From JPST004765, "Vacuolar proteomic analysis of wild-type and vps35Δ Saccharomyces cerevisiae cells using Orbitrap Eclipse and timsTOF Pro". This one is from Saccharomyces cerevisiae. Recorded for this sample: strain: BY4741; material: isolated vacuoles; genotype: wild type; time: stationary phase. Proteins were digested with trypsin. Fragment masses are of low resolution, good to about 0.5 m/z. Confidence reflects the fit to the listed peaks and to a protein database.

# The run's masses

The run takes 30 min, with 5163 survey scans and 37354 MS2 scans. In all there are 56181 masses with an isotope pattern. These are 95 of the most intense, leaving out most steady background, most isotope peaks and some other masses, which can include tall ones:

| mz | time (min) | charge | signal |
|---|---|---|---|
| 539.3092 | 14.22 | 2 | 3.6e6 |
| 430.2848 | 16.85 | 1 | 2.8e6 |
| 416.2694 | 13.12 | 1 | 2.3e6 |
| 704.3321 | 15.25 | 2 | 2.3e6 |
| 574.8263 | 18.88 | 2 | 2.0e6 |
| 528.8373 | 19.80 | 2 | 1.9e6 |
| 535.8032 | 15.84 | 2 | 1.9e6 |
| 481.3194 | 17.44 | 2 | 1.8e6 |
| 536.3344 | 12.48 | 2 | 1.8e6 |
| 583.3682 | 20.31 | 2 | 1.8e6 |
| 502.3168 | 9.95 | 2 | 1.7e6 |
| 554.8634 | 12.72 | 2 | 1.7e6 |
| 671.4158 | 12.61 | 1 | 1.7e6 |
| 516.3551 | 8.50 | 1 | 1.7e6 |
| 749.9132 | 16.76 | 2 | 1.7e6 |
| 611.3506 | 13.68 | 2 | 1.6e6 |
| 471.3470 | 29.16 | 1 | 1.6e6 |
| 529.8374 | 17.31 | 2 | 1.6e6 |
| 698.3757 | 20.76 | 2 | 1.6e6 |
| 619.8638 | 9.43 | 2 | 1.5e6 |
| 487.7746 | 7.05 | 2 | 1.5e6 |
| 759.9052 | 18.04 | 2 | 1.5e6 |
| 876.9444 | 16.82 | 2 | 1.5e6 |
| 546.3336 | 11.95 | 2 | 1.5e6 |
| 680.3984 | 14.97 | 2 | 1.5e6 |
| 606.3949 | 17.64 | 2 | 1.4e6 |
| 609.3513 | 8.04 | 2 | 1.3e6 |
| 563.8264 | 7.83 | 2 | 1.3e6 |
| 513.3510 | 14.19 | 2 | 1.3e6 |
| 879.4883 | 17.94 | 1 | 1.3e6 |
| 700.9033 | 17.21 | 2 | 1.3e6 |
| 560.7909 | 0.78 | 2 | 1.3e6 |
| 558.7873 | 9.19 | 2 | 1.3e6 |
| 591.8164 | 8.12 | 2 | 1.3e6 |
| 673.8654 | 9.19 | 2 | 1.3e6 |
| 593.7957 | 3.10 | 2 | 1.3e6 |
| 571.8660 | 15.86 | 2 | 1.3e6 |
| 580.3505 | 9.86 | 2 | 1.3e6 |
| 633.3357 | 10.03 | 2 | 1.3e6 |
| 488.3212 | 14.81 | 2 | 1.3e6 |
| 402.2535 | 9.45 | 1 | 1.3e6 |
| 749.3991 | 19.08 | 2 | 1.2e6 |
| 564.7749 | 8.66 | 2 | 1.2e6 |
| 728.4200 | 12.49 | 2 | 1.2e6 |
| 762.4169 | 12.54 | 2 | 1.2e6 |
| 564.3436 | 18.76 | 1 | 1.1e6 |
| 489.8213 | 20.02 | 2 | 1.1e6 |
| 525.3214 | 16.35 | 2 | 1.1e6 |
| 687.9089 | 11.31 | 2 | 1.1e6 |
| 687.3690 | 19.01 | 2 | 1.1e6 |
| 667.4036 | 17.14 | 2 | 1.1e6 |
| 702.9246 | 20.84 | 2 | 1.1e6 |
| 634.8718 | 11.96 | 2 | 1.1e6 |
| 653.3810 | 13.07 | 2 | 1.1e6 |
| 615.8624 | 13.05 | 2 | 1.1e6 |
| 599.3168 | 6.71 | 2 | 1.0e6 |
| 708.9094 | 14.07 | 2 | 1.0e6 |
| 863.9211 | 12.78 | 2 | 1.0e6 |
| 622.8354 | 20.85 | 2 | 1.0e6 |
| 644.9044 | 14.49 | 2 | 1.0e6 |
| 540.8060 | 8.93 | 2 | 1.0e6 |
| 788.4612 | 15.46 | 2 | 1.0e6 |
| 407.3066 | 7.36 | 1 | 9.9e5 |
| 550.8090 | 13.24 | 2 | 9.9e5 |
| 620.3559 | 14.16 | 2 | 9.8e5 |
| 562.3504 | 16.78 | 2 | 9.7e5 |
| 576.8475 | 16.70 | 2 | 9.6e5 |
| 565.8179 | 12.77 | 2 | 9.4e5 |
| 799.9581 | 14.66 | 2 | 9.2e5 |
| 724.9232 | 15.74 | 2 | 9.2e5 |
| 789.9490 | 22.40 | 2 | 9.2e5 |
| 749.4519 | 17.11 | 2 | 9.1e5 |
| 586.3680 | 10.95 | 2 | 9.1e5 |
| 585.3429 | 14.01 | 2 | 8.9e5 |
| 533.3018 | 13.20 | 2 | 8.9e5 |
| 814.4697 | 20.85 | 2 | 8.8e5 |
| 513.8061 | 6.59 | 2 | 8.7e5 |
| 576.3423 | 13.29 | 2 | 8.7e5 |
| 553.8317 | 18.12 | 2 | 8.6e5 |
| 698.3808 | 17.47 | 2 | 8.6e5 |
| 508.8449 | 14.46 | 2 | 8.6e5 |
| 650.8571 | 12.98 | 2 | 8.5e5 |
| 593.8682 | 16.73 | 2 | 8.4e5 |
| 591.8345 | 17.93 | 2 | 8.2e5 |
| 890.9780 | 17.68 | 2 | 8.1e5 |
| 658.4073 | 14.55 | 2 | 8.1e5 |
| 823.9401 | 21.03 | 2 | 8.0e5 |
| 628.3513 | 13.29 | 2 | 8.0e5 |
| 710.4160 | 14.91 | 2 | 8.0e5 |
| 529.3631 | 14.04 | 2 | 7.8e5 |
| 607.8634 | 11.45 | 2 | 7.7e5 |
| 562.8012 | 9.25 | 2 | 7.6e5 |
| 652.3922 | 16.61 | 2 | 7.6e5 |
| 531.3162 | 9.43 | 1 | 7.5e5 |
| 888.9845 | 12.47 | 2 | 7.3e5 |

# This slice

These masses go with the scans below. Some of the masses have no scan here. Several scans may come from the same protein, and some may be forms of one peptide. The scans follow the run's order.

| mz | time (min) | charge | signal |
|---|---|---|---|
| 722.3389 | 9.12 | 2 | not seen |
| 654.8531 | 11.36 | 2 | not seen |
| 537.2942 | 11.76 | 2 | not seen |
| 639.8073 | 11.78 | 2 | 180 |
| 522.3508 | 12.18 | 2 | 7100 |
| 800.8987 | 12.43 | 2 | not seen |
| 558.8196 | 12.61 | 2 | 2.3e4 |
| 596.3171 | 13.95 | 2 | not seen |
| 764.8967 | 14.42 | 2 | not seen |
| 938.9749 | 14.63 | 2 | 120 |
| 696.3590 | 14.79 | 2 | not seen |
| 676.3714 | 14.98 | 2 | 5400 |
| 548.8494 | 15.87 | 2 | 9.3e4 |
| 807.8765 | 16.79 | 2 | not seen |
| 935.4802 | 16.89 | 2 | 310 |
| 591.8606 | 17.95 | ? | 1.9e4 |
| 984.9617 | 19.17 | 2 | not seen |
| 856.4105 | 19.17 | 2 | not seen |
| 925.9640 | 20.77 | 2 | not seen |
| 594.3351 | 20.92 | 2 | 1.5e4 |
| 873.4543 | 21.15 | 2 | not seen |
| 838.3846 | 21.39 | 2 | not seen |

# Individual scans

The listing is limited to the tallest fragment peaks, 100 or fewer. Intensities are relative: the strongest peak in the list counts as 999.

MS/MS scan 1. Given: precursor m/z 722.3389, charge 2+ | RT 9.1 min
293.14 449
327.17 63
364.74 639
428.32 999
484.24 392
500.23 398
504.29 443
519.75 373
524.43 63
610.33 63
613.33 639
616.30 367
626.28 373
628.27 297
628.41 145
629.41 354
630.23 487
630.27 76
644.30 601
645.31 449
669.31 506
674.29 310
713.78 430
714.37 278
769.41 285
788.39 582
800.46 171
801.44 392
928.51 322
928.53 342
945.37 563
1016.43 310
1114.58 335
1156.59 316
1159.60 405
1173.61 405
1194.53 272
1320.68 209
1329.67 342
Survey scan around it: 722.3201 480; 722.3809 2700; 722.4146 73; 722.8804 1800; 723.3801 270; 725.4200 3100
Likeliest peptide: NSAGDAQGDEAPALK
Reliability: 0.99
Protein: Endoplasmic reticulum transmembrane helix translocase (SPF1, P39986)
Peaks accounted for:
428.32  y4
500.23  y10++
610.33  y6-H2O
626.28  b7-H2O
628.27  y6
644.30  b7
800.46  y8
928.53  y9
945.37  b10
1016.43  b11
1114.58  y11
1329.67  y14

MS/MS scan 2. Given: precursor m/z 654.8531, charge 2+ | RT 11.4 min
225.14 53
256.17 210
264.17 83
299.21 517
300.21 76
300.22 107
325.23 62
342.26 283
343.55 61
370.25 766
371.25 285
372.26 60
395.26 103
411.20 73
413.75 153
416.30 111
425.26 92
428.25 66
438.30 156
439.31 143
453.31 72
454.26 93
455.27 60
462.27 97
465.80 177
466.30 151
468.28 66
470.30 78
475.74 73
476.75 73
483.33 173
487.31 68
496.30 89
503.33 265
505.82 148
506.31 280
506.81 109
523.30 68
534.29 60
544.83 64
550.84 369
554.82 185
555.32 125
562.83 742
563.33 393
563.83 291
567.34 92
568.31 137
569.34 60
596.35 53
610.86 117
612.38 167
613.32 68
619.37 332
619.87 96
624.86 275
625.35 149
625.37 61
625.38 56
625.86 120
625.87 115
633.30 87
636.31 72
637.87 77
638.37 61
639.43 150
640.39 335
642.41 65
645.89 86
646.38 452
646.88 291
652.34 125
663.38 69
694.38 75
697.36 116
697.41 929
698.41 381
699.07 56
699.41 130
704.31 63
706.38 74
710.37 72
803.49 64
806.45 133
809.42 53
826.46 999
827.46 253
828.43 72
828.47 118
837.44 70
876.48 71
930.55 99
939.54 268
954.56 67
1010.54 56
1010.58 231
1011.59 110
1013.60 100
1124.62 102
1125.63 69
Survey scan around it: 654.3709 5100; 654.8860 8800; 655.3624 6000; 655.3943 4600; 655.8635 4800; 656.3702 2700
Likeliest peptide: ALNALEGHSQLR
Reliability: 0.99
Protein: Endoplasmic reticulum transmembrane helix translocase (SPF1, P39986)
Peaks accounted for:
299.21  b3
342.26  a4
370.25  b4
413.75  y7++
416.30  y3
466.30  b5-NH3
470.30  y8++
483.33  b5
503.33  y4
505.82  y9++
562.83  y10++
612.38  b6
613.32  b6 iso1
619.37  y11++
640.39  y5
645.89  prec-H2O++
652.34  b7-NH3
697.41  y6
698.41  y6 iso1
806.45  b8
809.42  y7-NH3
826.46  y7
827.46  y7 iso1
876.48  b9-NH3
939.54  y8
1010.58  y9
1011.59  y9 iso1
1124.62  y10
1125.63  y10 iso1

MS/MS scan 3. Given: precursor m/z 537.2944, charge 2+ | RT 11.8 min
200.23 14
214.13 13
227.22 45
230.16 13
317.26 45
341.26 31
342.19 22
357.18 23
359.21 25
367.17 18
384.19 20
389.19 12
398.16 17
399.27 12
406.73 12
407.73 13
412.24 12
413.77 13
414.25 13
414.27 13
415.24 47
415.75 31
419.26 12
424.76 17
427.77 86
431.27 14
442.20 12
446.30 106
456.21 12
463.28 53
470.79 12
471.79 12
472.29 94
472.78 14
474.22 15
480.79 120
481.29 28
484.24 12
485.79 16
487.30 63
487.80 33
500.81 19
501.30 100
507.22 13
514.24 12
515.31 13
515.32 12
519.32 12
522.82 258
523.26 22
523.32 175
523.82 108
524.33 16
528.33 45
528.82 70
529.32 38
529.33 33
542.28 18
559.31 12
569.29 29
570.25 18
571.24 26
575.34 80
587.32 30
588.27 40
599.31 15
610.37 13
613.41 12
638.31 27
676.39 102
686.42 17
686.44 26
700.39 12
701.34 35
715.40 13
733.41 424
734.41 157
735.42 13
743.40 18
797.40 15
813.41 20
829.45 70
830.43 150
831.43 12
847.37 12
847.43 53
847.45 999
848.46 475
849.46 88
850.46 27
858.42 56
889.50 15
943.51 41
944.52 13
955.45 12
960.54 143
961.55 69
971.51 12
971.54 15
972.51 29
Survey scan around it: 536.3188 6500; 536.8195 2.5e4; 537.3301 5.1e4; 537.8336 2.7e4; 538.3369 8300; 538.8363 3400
Likeliest peptide: LLNGTEEGLK
Reliability: 0.99
Protein: Endoplasmic reticulum transmembrane helix translocase (SPF1, P39986)
Peaks accounted for:
227.22  b2
317.26  y3
341.26  b3
446.30  y4
480.79  y9++
481.29  b5-H2O
528.33  prec-H2O++
575.34  y5
676.39  y6
733.41  y7
734.41  y7 iso1
829.45  y8-H2O
830.43  y8-NH3
831.43  y8-NH3 iso1
847.45  y8
848.46  y8 iso1
943.51  y9-NH3
944.52  y9-NH3 iso1
960.54  y9
961.55  y9 iso1

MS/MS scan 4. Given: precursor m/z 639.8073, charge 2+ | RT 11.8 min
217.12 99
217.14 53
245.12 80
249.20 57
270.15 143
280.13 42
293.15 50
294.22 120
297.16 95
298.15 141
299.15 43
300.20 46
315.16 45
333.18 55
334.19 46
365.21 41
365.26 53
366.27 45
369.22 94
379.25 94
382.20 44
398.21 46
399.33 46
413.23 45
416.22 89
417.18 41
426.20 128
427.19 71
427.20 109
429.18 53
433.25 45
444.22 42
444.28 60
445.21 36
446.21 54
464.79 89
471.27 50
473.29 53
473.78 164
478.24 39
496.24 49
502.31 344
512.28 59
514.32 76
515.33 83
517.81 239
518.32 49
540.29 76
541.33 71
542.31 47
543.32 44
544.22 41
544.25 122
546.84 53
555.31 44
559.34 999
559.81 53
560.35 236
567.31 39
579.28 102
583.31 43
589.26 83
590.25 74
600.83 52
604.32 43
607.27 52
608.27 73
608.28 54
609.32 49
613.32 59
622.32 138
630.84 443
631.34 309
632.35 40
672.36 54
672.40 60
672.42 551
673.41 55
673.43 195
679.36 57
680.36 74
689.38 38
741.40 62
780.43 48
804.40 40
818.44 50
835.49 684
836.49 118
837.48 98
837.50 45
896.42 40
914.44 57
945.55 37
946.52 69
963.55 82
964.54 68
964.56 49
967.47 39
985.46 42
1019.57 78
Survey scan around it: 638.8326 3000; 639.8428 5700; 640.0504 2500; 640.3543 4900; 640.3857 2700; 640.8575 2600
Likeliest peptide: EDAQYIGHAFK
Reliability: 0.99
Protein: Uncharacterized protein YNR034W-A (YNR034W-A, Q3E841)
Peaks accounted for:
217.12  a2
245.12  b2
294.22  y2
298.15  b3-H2O
365.26  y3
416.22  a4
426.20  b4-H2O
444.28  b4
502.31  y4
517.81  y9++
559.34  y5
579.28  a5
589.26  b5-H2O
607.27  b5
630.84  prec-H2O++
672.42  y6
673.41  y6 iso1
818.44  y7-NH3
835.49  y7
836.49  y7 iso1
896.42  b8-H2O
914.44  b8
946.52  y8-NH3
963.55  y8
967.47  b9-H2O
985.46  b9

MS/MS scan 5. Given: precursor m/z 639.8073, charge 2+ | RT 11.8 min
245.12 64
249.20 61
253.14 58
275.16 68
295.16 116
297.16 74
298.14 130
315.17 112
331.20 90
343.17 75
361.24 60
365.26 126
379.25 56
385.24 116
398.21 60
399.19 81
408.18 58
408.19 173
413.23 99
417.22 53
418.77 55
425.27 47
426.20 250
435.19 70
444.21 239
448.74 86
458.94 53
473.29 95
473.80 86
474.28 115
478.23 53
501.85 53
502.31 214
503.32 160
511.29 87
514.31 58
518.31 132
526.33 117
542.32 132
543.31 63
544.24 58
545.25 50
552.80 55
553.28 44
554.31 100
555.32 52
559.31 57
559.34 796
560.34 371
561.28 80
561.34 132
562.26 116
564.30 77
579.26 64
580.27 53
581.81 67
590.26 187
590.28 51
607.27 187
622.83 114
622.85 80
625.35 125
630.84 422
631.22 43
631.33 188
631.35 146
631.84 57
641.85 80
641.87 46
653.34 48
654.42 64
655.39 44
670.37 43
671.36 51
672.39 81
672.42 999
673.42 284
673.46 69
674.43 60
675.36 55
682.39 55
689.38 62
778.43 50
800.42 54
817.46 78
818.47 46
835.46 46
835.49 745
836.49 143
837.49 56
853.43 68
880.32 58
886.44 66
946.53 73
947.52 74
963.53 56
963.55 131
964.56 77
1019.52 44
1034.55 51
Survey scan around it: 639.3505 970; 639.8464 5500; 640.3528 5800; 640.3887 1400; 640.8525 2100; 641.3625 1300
Same precursor as scan 4 and at about the same time. The peaks in common include that scan's b4, b5, y3, y4, y5, y6, y7 and y8.
Likeliest peptide: EDAQYIGHAFK
Reliability: 0.99
Protein: Uncharacterized protein YNR034W-A (YNR034W-A, Q3E841)
Peaks accounted for:
245.12  b2
298.14  b3-H2O
365.26  y3
426.20  b4-H2O
444.21  b4
502.31  y4
542.32  y5-NH3
543.31  y5-NH3 iso1
559.34  y5
560.34  y5 iso1
590.26  b5-NH3
607.27  b5
630.84  prec-H2O++
672.42  y6
673.42  y6 iso1
835.49  y7
836.49  y7 iso1
946.53  y8-NH3
963.55  y8
964.56  y8 iso1
1034.55  y9

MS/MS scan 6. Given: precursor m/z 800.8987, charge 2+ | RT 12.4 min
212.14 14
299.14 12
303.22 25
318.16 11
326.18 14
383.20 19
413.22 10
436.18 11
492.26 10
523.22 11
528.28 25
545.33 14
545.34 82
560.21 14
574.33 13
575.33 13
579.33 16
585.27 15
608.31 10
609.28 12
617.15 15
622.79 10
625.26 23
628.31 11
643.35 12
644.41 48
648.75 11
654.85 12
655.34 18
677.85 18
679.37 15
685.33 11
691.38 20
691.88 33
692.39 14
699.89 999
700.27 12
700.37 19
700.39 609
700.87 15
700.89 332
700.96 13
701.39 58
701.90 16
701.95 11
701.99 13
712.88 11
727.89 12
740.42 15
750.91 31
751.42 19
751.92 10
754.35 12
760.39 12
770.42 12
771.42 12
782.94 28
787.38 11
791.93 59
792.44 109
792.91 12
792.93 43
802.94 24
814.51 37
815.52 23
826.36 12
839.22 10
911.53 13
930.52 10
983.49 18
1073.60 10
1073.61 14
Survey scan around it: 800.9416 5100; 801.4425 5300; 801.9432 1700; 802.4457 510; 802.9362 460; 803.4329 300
Likeliest peptide: TTPNNGSDGIVEIQR
Reliability: 0.99
Protein: Endoplasmic reticulum transmembrane helix translocase (SPF1, P39986)
Peaks accounted for:
303.22  y2
545.34  y4
644.41  y5
699.89  y13++
791.93  prec-H2O++
814.51  y7
815.52  y7 iso1

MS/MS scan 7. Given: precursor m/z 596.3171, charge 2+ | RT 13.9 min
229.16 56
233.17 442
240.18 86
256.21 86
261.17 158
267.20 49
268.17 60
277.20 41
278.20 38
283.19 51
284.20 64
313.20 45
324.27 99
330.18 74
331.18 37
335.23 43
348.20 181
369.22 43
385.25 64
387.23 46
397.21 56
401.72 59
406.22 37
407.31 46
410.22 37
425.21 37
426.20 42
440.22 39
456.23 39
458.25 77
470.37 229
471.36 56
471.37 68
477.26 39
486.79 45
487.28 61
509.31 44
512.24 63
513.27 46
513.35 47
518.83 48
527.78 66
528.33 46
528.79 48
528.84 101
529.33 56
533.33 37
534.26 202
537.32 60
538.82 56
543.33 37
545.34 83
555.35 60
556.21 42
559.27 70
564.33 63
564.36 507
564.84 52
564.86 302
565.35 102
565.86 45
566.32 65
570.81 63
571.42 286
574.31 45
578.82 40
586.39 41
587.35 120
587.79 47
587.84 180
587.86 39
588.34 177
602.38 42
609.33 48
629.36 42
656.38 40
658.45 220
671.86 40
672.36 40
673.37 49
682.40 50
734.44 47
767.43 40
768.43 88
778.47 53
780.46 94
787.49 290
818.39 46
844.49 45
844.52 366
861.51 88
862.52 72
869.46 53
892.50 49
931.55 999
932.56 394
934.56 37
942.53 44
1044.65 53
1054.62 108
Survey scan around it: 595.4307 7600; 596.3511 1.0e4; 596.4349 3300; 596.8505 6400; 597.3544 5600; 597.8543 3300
Likeliest peptide: M[+15.9949]LSGESTPLLK
Reliability: 0.99
Protein: Endoplasmic reticulum transmembrane helix translocase (SPF1, P39986)
Peaks accounted for:
233.17  a2
261.17  b2
330.18  b3-H2O
348.20  b3
387.23  b4-H2O
470.37  y4
471.36  y4 iso1
534.26  b5
571.42  y5
587.35  prec-H2O++
658.45  y6
787.49  y7
844.52  y8
931.55  y9
1044.65  y10

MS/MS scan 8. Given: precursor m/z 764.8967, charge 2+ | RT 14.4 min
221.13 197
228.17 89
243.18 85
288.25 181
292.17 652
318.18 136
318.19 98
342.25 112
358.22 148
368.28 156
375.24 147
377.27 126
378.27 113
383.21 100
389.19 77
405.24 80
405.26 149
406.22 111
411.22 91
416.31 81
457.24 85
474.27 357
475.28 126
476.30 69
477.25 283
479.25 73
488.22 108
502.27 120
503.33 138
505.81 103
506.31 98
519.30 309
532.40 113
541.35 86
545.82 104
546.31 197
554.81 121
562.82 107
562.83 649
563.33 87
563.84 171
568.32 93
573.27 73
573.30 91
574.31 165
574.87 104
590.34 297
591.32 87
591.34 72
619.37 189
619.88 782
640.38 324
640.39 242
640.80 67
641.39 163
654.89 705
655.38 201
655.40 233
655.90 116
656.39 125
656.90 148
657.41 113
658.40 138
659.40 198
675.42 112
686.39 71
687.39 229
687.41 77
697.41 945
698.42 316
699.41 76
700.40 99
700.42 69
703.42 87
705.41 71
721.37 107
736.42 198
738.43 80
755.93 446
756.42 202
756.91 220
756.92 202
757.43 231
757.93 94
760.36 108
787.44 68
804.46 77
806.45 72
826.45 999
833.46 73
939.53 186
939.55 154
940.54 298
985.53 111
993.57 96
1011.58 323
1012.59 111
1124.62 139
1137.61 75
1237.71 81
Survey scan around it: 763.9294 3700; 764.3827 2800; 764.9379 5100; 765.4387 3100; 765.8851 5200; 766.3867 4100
Relative to scan 2, the neutral mass is about 220.09 Da heavier. Recurring here: scan 2's y5, y6, y7, y8, y9++, y10, y10++ and y11++. Moved by the same mass: scan 2's b3 to 519.30 (b5 here), b4 to 590.34 (b6 here), b5 to 703.42 (b7 here).
Likeliest peptide: GYALNALEGHSQLR
Reliability: 0.99
Protein: Endoplasmic reticulum transmembrane helix translocase (SPF1, P39986)
Peaks accounted for:
221.13  b2
288.25  y2
292.17  b3
377.27  a4
405.26  b4
416.31  y3
502.27  b5-NH3
503.33  y4
505.81  y9++
519.30  b5
562.83  y10++
573.30  b6-NH3
590.34  b6
591.32  b6 iso1
619.37  y11++
640.38  y5
654.89  y12++
686.39  b7-NH3
697.41  y6
698.42  y6 iso1
703.42  b7
736.42  y13++
755.93  prec-H2O++
804.46  a8
826.45  y7
939.53  y8
993.57  y9-NH3
1124.62  y10
1237.71  y11

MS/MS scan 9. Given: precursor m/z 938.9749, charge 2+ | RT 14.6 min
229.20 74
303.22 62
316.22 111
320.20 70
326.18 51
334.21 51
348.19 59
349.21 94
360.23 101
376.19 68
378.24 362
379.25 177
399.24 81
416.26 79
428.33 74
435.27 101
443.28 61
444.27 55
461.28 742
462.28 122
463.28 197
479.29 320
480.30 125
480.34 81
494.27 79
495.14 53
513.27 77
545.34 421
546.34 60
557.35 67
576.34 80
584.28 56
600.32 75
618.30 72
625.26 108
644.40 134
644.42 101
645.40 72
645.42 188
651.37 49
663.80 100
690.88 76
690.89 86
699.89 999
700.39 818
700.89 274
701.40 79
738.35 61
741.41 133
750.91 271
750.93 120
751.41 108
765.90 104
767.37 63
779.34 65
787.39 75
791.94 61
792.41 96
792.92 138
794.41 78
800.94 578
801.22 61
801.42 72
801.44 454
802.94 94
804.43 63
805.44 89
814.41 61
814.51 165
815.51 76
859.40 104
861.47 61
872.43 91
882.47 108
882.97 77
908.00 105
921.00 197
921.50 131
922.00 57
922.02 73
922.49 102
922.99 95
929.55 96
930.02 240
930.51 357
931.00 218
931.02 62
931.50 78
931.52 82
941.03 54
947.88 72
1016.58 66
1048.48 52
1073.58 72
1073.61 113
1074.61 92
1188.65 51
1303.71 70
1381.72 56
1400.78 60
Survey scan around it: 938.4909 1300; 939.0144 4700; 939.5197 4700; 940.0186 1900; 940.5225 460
Compared with scan 6, the neutral mass is about 276.15 Da heavier. The peaks in common include scan 6's y2, y4, y5, y7 and y13++.
Likeliest peptide: IYTTPNNGSDGIVEIQR
Reliability: 0.99
Protein: Endoplasmic reticulum transmembrane helix translocase (SPF1, P39986)
Peaks accounted for:
303.22  y2
360.23  b3-H2O
378.24  b3
399.24  y3-NH3
416.26  y3
461.28  b4-H2O
462.28  b4-H2O iso1
479.29  b4
480.30  b4 iso1
545.34  y4
546.34  y4 iso1
576.34  b5
644.40  y5
651.37  y12++
690.89  y13-H2O++
699.89  y13++
741.41  y14-H2O++
787.39  b7-NH3
800.94  y15++
804.43  b7
814.51  y7
815.51  y7 iso1
861.47  b8
882.47  y16++
929.55  y8
930.02  prec-H2O++
1016.58  y9
1073.61  y10
1074.61  y10 iso1
1381.72  y13-NH3

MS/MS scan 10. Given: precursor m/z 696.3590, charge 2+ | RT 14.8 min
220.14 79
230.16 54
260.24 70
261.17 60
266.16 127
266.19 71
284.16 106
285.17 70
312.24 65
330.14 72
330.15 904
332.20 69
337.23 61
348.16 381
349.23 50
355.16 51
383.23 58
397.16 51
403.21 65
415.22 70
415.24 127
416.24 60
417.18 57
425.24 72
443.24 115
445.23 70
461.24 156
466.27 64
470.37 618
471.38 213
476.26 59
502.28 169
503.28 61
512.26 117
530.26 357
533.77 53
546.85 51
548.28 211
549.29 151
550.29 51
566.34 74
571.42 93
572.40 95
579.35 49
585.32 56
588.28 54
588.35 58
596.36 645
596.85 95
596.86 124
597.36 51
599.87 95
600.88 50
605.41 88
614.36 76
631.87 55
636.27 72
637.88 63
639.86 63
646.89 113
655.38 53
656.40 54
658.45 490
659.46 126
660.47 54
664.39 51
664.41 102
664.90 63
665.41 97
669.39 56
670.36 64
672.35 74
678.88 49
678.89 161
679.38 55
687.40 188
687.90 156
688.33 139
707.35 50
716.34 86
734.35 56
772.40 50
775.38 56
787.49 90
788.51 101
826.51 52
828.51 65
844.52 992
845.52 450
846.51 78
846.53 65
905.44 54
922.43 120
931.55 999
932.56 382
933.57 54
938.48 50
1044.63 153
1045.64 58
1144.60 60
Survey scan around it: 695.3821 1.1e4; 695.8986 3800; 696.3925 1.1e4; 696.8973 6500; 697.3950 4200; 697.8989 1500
Against scan 7, the neutral mass is about 200.08 Da heavier. Recurring here: scan 7's y4, y5, y6, y7, y8, y9 and y10. Moved by the same mass: scan 7's b2 to 461.24 (b4 here), b3 to 548.28 (b5 here), b5 to 734.35 (b7 here).
Likeliest peptide: EAM[+15.9949]LSGESTPLLK
Reliability: 0.99
Protein: Endoplasmic reticulum transmembrane helix translocase (SPF1, P39986)
Peaks accounted for:
260.24  y2
330.15  b3-H2O
348.16  b3
443.24  b4-H2O
461.24  b4
470.37  y4
471.38  y4 iso1
530.26  b5-H2O
548.28  b5
571.42  y5
596.36  y11++
605.41  b6
658.45  y6
659.46  y6 iso1
687.40  prec-H2O++
716.34  b7-H2O
734.35  b7
787.49  y7
826.51  y8-H2O
844.52  y8
845.52  y8 iso1
922.43  b9
931.55  y9
932.56  y9 iso1
1044.63  y10
1045.64  y10 iso1

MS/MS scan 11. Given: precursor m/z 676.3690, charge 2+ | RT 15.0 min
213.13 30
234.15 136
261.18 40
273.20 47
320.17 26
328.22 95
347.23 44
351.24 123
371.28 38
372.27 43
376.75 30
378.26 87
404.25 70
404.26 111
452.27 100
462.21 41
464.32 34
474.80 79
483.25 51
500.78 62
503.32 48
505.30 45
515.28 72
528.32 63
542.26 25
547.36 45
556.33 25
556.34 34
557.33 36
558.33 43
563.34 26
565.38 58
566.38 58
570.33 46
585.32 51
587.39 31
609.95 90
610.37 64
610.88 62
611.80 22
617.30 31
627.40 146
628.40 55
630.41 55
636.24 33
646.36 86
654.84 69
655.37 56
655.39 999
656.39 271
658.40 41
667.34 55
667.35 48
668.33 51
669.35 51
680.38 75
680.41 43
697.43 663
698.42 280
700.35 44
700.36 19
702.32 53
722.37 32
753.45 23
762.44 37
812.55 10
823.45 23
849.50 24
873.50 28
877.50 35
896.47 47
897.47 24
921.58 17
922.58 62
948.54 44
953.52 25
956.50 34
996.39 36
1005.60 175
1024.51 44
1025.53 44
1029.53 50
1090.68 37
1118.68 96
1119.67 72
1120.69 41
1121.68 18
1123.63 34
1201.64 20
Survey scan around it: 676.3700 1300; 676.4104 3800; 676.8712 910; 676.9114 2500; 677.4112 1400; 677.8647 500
Likeliest peptide: NREGVVPPVGITN
Reliability: 0.99
Protein: Uncharacterized protein YNR034W-A (YNR034W-A, Q3E841)
Peaks accounted for:
234.15  y2
328.22  b6++
347.23  y3
372.27  a3
404.26  y4
503.32  y5
528.32  a5
556.34  b5
627.40  a6
655.39  b6
656.39  b6 iso1
680.38  y7-NH3
697.43  y7
698.42  y7 iso1
849.50  b8
948.54  b9
1005.60  b10
1090.68  a11
1118.68  b11
1119.67  b11 iso1
1201.64  b12-H2O

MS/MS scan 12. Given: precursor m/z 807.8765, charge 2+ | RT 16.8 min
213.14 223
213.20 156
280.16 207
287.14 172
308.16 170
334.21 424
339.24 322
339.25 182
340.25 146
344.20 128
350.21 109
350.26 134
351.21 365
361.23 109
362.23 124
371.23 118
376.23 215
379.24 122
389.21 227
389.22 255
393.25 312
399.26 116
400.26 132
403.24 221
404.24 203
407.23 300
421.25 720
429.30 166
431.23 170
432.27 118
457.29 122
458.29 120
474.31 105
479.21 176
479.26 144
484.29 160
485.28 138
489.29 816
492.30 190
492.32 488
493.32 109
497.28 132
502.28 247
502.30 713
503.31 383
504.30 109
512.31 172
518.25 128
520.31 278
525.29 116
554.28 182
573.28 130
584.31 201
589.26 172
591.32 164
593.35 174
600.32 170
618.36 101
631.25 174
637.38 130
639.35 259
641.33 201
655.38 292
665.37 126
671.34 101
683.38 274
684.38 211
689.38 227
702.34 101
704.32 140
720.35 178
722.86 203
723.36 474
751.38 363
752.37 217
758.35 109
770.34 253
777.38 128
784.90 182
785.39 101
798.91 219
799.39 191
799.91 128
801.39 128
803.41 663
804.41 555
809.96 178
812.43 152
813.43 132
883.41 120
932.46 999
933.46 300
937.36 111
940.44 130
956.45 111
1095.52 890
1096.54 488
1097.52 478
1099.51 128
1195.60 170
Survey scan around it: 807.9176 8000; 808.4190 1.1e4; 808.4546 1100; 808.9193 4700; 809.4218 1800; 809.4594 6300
Likeliest peptide: LGYSVYEDAQYIGH
Reliability: 0.99
Protein: Uncharacterized protein YNR034W-A (YNR034W-A, Q3E841)
Peaks accounted for:
213.14  y2
334.21  b3
393.25  a4 or y7-H2O++
403.24  b4-H2O
421.25  b4
489.29  y4
492.32  a5
502.30  b5-H2O
520.31  b5
600.32  y5-NH3
641.33  y11++
655.38  a6
665.37  b6-H2O
671.34  y6-NH3
683.38  b6
722.86  y12++
751.38  y13++
785.39  y7-H2O
798.91  prec-H2O++
803.41  y7
812.43  b7
932.46  y8
933.46  y8 iso1
1095.52  y9
1096.54  y9 iso1

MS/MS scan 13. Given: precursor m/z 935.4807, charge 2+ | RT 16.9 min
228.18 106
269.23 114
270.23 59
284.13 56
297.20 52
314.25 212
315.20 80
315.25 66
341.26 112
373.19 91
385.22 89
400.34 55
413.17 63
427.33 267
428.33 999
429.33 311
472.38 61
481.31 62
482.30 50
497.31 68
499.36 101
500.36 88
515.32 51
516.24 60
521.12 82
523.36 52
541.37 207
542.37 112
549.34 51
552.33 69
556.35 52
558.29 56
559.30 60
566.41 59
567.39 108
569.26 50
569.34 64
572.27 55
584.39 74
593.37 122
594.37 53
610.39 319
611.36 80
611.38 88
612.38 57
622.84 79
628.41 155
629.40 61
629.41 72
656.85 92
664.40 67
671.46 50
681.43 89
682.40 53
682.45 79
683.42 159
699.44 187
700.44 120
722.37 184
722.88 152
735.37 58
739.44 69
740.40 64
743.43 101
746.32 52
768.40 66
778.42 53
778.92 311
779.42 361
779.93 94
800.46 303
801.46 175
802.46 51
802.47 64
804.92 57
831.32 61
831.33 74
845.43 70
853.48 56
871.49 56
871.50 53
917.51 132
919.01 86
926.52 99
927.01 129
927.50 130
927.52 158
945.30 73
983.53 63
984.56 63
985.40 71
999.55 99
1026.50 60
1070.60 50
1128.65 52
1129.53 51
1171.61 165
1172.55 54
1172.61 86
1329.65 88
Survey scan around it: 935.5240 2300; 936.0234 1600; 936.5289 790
Against scan 1, this peptide measures about 426.28 Da heavier. Shared peaks include that scan's y4, y8 and y14. Shifted by that mass: scan 1's b7 to 1070.60 (b11 here).
Likeliest peptide: SLLLNSAGDAQGDEAPALK
Reliability: 0.99
Protein: Endoplasmic reticulum transmembrane helix translocase (SPF1, P39986)
Peaks accounted for:
314.25  b3
427.33  b4
428.33  y4
429.33  y4 iso1
481.31  y5-H2O
499.36  y5
523.36  b5-H2O
541.37  b5
610.39  b6-H2O
628.41  y6 or b6
671.46  a7
681.43  b7-H2O
699.44  b7
722.37  y15++
739.44  b8-NH3
743.43  y7
778.92  y16++
800.46  y8
801.46  y8 iso1
853.48  b9-H2O
871.49  b9
926.52  prec-H2O++
999.55  y10
1070.60  b11
1171.61  y12
1172.55  y12 iso1
1329.65  y14

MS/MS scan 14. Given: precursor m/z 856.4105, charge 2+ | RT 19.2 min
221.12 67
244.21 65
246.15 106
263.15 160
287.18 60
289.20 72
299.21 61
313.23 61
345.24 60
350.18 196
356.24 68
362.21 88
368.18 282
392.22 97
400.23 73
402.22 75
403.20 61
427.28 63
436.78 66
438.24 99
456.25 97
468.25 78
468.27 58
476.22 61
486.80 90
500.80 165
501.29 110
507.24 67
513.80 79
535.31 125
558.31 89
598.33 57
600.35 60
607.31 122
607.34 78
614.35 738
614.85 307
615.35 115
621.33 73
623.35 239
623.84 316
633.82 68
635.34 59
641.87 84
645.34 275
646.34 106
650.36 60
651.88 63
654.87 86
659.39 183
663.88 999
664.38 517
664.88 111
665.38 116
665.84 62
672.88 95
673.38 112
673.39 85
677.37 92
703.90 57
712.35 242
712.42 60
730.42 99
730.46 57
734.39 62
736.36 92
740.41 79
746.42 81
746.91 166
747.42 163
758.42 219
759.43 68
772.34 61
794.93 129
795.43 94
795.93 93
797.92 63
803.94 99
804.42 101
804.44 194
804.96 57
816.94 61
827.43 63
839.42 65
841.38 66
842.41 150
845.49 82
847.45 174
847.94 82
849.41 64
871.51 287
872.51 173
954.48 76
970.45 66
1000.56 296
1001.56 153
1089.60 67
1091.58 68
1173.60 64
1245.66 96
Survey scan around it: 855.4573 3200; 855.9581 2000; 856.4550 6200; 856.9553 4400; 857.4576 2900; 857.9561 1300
Likeliest peptide: VHYTGSLLESGTVFDS
Reliability: 0.99
Protein: Peptidyl-prolyl cis-trans isomerase FPR2 (FPR2, P32472)
Peaks accounted for:
221.12  y2
350.18  y3-H2O
368.18  y3
400.23  b3
500.80  b9++
501.29  b4
558.31  b5
607.31  y6-H2O
614.35  b12-H2O++
623.35  b12++
645.34  b6
646.34  b6 iso1
663.88  b13-H2O++
672.88  b13++
712.35  y7
730.42  a7
740.41  b7-H2O
746.42  b14++
758.42  b7
759.43  b7 iso1
803.94  b15++
841.38  y8
847.45  prec-H2O++
871.51  b8
872.51  b8 iso1
954.48  y9
1000.56  b9
1001.56  b9 iso1
1245.66  b12

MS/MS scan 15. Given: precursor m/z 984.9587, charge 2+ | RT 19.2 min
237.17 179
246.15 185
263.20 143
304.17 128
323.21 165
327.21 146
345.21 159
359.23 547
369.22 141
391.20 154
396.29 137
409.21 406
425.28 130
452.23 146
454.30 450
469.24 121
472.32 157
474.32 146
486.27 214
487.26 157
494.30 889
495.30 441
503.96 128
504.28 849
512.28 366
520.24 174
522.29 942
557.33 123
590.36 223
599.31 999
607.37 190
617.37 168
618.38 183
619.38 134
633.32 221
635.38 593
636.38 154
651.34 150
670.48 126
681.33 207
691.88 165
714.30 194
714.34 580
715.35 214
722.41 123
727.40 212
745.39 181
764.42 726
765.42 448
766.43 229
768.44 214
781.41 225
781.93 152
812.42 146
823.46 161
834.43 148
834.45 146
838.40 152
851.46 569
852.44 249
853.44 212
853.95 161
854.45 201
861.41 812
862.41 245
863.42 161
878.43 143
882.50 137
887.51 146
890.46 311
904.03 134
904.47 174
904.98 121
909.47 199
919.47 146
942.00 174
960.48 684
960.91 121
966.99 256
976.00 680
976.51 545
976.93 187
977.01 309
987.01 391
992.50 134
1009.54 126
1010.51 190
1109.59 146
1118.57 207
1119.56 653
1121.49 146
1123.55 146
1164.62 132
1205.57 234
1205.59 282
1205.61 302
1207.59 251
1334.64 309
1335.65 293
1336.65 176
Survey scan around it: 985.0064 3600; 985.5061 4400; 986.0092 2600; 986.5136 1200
Likeliest peptide: YTGSLLESGTVFDSSYSR
Reliability: 0.99
Protein: Peptidyl-prolyl cis-trans isomerase FPR2 (FPR2, P32472)
Peaks accounted for:
237.17  a2
304.17  b3-H2O
391.20  b4-H2O
409.21  b4
425.28  y3
494.30  a5 or y4-H2O
504.28  b5-H2O
512.28  y4
522.29  b5
599.31  y5
607.37  a6
617.37  b6-H2O
635.38  b6
636.38  b6 iso1
714.34  y6
715.35  y6 iso1
764.42  b7
765.42  b7 iso1
823.46  a8
851.46  b8
852.44  b8 iso1
861.41  y7
862.41  y7 iso1
890.46  b9-H2O
960.48  y8
976.00  prec-H2O++
1009.54  b10
1118.57  y10
1205.61  y11
1334.64  y12
1335.65  y12 iso1

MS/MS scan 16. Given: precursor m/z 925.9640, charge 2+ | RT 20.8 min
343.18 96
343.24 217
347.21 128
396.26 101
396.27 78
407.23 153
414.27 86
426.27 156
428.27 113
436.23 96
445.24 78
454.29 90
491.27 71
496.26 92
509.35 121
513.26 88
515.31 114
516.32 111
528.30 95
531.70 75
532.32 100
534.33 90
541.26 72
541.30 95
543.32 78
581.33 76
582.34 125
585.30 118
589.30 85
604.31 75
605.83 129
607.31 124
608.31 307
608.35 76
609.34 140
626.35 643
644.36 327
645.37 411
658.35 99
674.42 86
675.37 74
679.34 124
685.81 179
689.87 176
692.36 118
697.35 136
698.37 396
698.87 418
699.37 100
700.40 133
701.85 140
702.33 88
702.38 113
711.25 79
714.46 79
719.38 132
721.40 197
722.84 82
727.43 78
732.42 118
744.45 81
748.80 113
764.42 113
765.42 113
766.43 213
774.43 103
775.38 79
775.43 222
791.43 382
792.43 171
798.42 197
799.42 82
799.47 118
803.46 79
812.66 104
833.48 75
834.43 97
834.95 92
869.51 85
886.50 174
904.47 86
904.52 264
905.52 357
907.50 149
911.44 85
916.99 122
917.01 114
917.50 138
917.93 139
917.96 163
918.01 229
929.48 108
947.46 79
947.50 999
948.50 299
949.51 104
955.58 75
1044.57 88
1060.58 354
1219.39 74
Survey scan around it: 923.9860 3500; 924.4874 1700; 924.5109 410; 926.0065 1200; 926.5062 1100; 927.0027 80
Likeliest peptide: ALASATEFLPELNEAM[+15.9949]K
Reliability: 0.99
Protein: Endoplasmic reticulum transmembrane helix translocase (SPF1, P39986)
Peaks accounted for:
343.24  b4
347.21  y3-H2O
396.26  b5-H2O
414.27  b5
515.31  b6
604.31  y10++
608.31  y5
626.35  b7-H2O
644.36  b7
719.38  y12++
721.40  y6
791.43  b8
792.43  b8 iso1
798.42  y14++
833.48  y7-NH3
886.50  b9-H2O
904.52  b9
916.99  prec-H2O++
929.48  y8-H2O
947.50  y8
948.50  y8 iso1
1060.58  y9

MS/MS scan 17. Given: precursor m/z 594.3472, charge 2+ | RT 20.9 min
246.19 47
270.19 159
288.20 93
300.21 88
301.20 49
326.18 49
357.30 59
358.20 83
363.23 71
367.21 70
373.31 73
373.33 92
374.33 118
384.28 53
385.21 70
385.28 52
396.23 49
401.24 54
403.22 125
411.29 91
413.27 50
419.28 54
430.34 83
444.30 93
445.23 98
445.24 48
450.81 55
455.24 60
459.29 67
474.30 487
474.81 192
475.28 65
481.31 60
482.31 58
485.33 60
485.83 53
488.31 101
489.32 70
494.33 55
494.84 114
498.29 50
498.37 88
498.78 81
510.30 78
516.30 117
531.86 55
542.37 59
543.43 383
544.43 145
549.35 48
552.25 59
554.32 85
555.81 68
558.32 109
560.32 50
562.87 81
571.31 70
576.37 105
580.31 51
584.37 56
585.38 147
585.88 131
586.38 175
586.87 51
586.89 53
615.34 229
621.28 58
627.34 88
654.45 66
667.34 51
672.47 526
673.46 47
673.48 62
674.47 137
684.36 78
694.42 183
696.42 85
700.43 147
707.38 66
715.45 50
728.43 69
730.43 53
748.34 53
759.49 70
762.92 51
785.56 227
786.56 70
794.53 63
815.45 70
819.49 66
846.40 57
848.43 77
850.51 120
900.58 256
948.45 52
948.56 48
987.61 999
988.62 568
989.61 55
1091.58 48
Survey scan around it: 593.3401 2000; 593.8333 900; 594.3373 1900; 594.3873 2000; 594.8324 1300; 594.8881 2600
Likeliest peptide: SLSDLEIGIIK
Reliability: 0.99
Protein: Peptidyl-prolyl cis-trans isomerase FPR2 (FPR2, P32472)
Peaks accounted for:
270.19  b3-H2O
288.20  b3
373.33  y3
385.21  b4-H2O
403.22  b4
413.27  y4-NH3
430.34  y4
488.31  a5
498.37  b5-H2O
516.30  b5
543.43  y5
544.43  y5 iso1
585.38  prec-H2O++
627.34  b6-H2O
654.45  y6-H2O
672.47  y6
673.46  y6 iso1
730.43  a7
785.56  y7
786.56  y7 iso1
815.45  b8
900.58  y8
987.61  y9
988.62  y9 iso1

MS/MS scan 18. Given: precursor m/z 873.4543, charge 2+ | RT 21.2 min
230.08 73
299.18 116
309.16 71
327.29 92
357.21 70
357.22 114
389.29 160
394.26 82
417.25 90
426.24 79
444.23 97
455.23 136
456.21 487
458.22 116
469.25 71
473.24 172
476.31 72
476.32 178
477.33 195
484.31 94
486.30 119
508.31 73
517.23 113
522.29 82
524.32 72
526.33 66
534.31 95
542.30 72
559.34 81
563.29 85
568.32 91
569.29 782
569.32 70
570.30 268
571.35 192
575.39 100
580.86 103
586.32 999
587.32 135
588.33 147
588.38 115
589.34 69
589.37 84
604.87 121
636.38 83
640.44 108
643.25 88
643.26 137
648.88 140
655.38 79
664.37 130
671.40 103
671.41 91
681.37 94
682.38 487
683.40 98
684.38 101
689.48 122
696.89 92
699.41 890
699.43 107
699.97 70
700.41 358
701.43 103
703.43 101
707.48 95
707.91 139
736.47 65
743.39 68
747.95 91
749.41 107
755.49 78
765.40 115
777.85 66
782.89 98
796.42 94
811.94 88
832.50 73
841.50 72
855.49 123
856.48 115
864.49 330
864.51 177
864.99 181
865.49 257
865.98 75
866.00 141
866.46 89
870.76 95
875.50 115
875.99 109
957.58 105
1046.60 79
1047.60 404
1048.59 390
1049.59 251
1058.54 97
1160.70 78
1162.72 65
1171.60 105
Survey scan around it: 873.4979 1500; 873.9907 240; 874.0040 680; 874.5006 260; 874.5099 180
Likeliest peptide: QTNELLPM[+15.9949]DLVSITR
Reliability: 0.99
Protein: Endoplasmic reticulum transmembrane helix translocase (SPF1, P39986)
Peaks accounted for:
230.08  b2
389.29  y3
455.23  b4-H2O
456.21  b4-NH3
473.24  b4
476.32  y4
524.32  y9++
568.32  b5-H2O
569.29  b5-NH3
575.39  y5
580.86  y10++
586.32  b5
587.32  b5 iso1
671.40  a6 or y6-NH3
681.37  b6-H2O
682.38  b6-NH3
683.40  b6-NH3 iso1
699.41  b6
796.42  b7
864.49  prec-H2O++
1047.60  y9
1058.54  b9
1160.70  y10
1171.60  b10

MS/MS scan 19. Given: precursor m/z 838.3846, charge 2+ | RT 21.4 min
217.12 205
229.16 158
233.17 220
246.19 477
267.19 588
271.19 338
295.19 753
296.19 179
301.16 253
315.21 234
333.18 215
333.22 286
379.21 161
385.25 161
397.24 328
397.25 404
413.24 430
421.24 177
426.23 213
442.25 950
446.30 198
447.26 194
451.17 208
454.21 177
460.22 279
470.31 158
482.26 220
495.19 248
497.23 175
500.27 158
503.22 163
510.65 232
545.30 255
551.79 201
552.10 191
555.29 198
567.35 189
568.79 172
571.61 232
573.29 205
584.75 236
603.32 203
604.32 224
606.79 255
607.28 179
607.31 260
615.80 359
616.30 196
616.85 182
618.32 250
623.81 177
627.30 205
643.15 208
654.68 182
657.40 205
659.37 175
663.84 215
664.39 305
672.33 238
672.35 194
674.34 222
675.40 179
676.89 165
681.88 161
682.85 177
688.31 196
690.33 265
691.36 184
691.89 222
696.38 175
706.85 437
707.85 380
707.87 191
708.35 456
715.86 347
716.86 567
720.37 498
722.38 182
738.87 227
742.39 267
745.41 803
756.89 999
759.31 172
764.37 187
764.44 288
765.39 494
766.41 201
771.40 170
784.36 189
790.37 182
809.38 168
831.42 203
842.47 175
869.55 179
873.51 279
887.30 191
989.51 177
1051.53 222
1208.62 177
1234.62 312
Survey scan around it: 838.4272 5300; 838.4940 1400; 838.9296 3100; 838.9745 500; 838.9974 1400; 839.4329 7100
Likeliest peptide: FFFMDDKPSDISVQ
Reliability: 0.99
Protein: Endoplasmic reticulum transmembrane helix translocase (SPF1, P39986)
Peaks accounted for:
229.16  y2-NH3
246.19  y2
267.19  a2
295.19  b2
315.21  y3-H2O
333.22  y3
442.25  b3
446.30  y4
545.30  a4
555.29  b4-H2O
573.29  b4
615.80  b10++
688.31  b5
715.86  b12++
745.41  y7
873.51  y8
1234.62  y11

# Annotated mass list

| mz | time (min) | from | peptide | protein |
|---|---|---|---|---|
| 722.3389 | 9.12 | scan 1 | NSAGDAQGDEAPALK | SPF1 |
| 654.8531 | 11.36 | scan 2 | ALNALEGHSQLR | SPF1 |
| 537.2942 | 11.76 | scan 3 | LLNGTEEGLK | SPF1 |
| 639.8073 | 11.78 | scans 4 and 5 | EDAQYIGHAFK | YNR034W-A |
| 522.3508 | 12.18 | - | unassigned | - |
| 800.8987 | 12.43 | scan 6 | TTPNNGSDGIVEIQR | SPF1 |
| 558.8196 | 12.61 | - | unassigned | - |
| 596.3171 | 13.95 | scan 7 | M[+15.9949]LSGESTPLLK | SPF1 |
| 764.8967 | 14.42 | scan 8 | GYALNALEGHSQLR | SPF1 |
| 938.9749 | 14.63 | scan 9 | IYTTPNNGSDGIVEIQR | SPF1 |
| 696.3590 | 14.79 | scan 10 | EAM[+15.9949]LSGESTPLLK | SPF1 |
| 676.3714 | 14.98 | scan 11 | NREGVVPPVGITN | YNR034W-A |
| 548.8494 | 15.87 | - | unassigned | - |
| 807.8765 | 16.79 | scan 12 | LGYSVYEDAQYIGH | YNR034W-A |
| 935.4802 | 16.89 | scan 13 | SLLLNSAGDAQGDEAPALK | SPF1 |
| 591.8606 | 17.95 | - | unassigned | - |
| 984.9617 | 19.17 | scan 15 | YTGSLLESGTVFDSSYSR | FPR2 |
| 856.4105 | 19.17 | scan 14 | VHYTGSLLESGTVFDS | FPR2 |
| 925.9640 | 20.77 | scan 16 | ALASATEFLPELNEAM[+15.9949]K | SPF1 |
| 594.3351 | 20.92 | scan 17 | SLSDLEIGIIK | FPR2 |
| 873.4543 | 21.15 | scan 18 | QTNELLPM[+15.9949]DLVSITR | SPF1 |
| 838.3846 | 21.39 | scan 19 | FFFMDDKPSDISVQ | SPF1 |

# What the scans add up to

- Scans 1, 2, 3, 6, 7, 8, 9, 10, 13, 16, 18 and 19: 12 peptides of Endoplasmic reticulum transmembrane helix translocase (SPF1, P39986). These scans cover residues 101-117, 268-282, 304-316, 767-780, 833-842, 936-954, 1147-1163 and 1195-1208 of its 1215 residues.
- Scans 4, 5, 11 and 12: 3 peptides of Uncharacterized protein YNR034W-A (YNR034W-A, Q3E841). These scans cover residues 55-71 and 86-98 of its 98 residues.
- Scans 14, 15 and 17: 3 peptides of Peptidyl-prolyl cis-trans isomerase FPR2 (FPR2, P32472). These scans cover residues 19-29 and 48-67 of its 135 residues.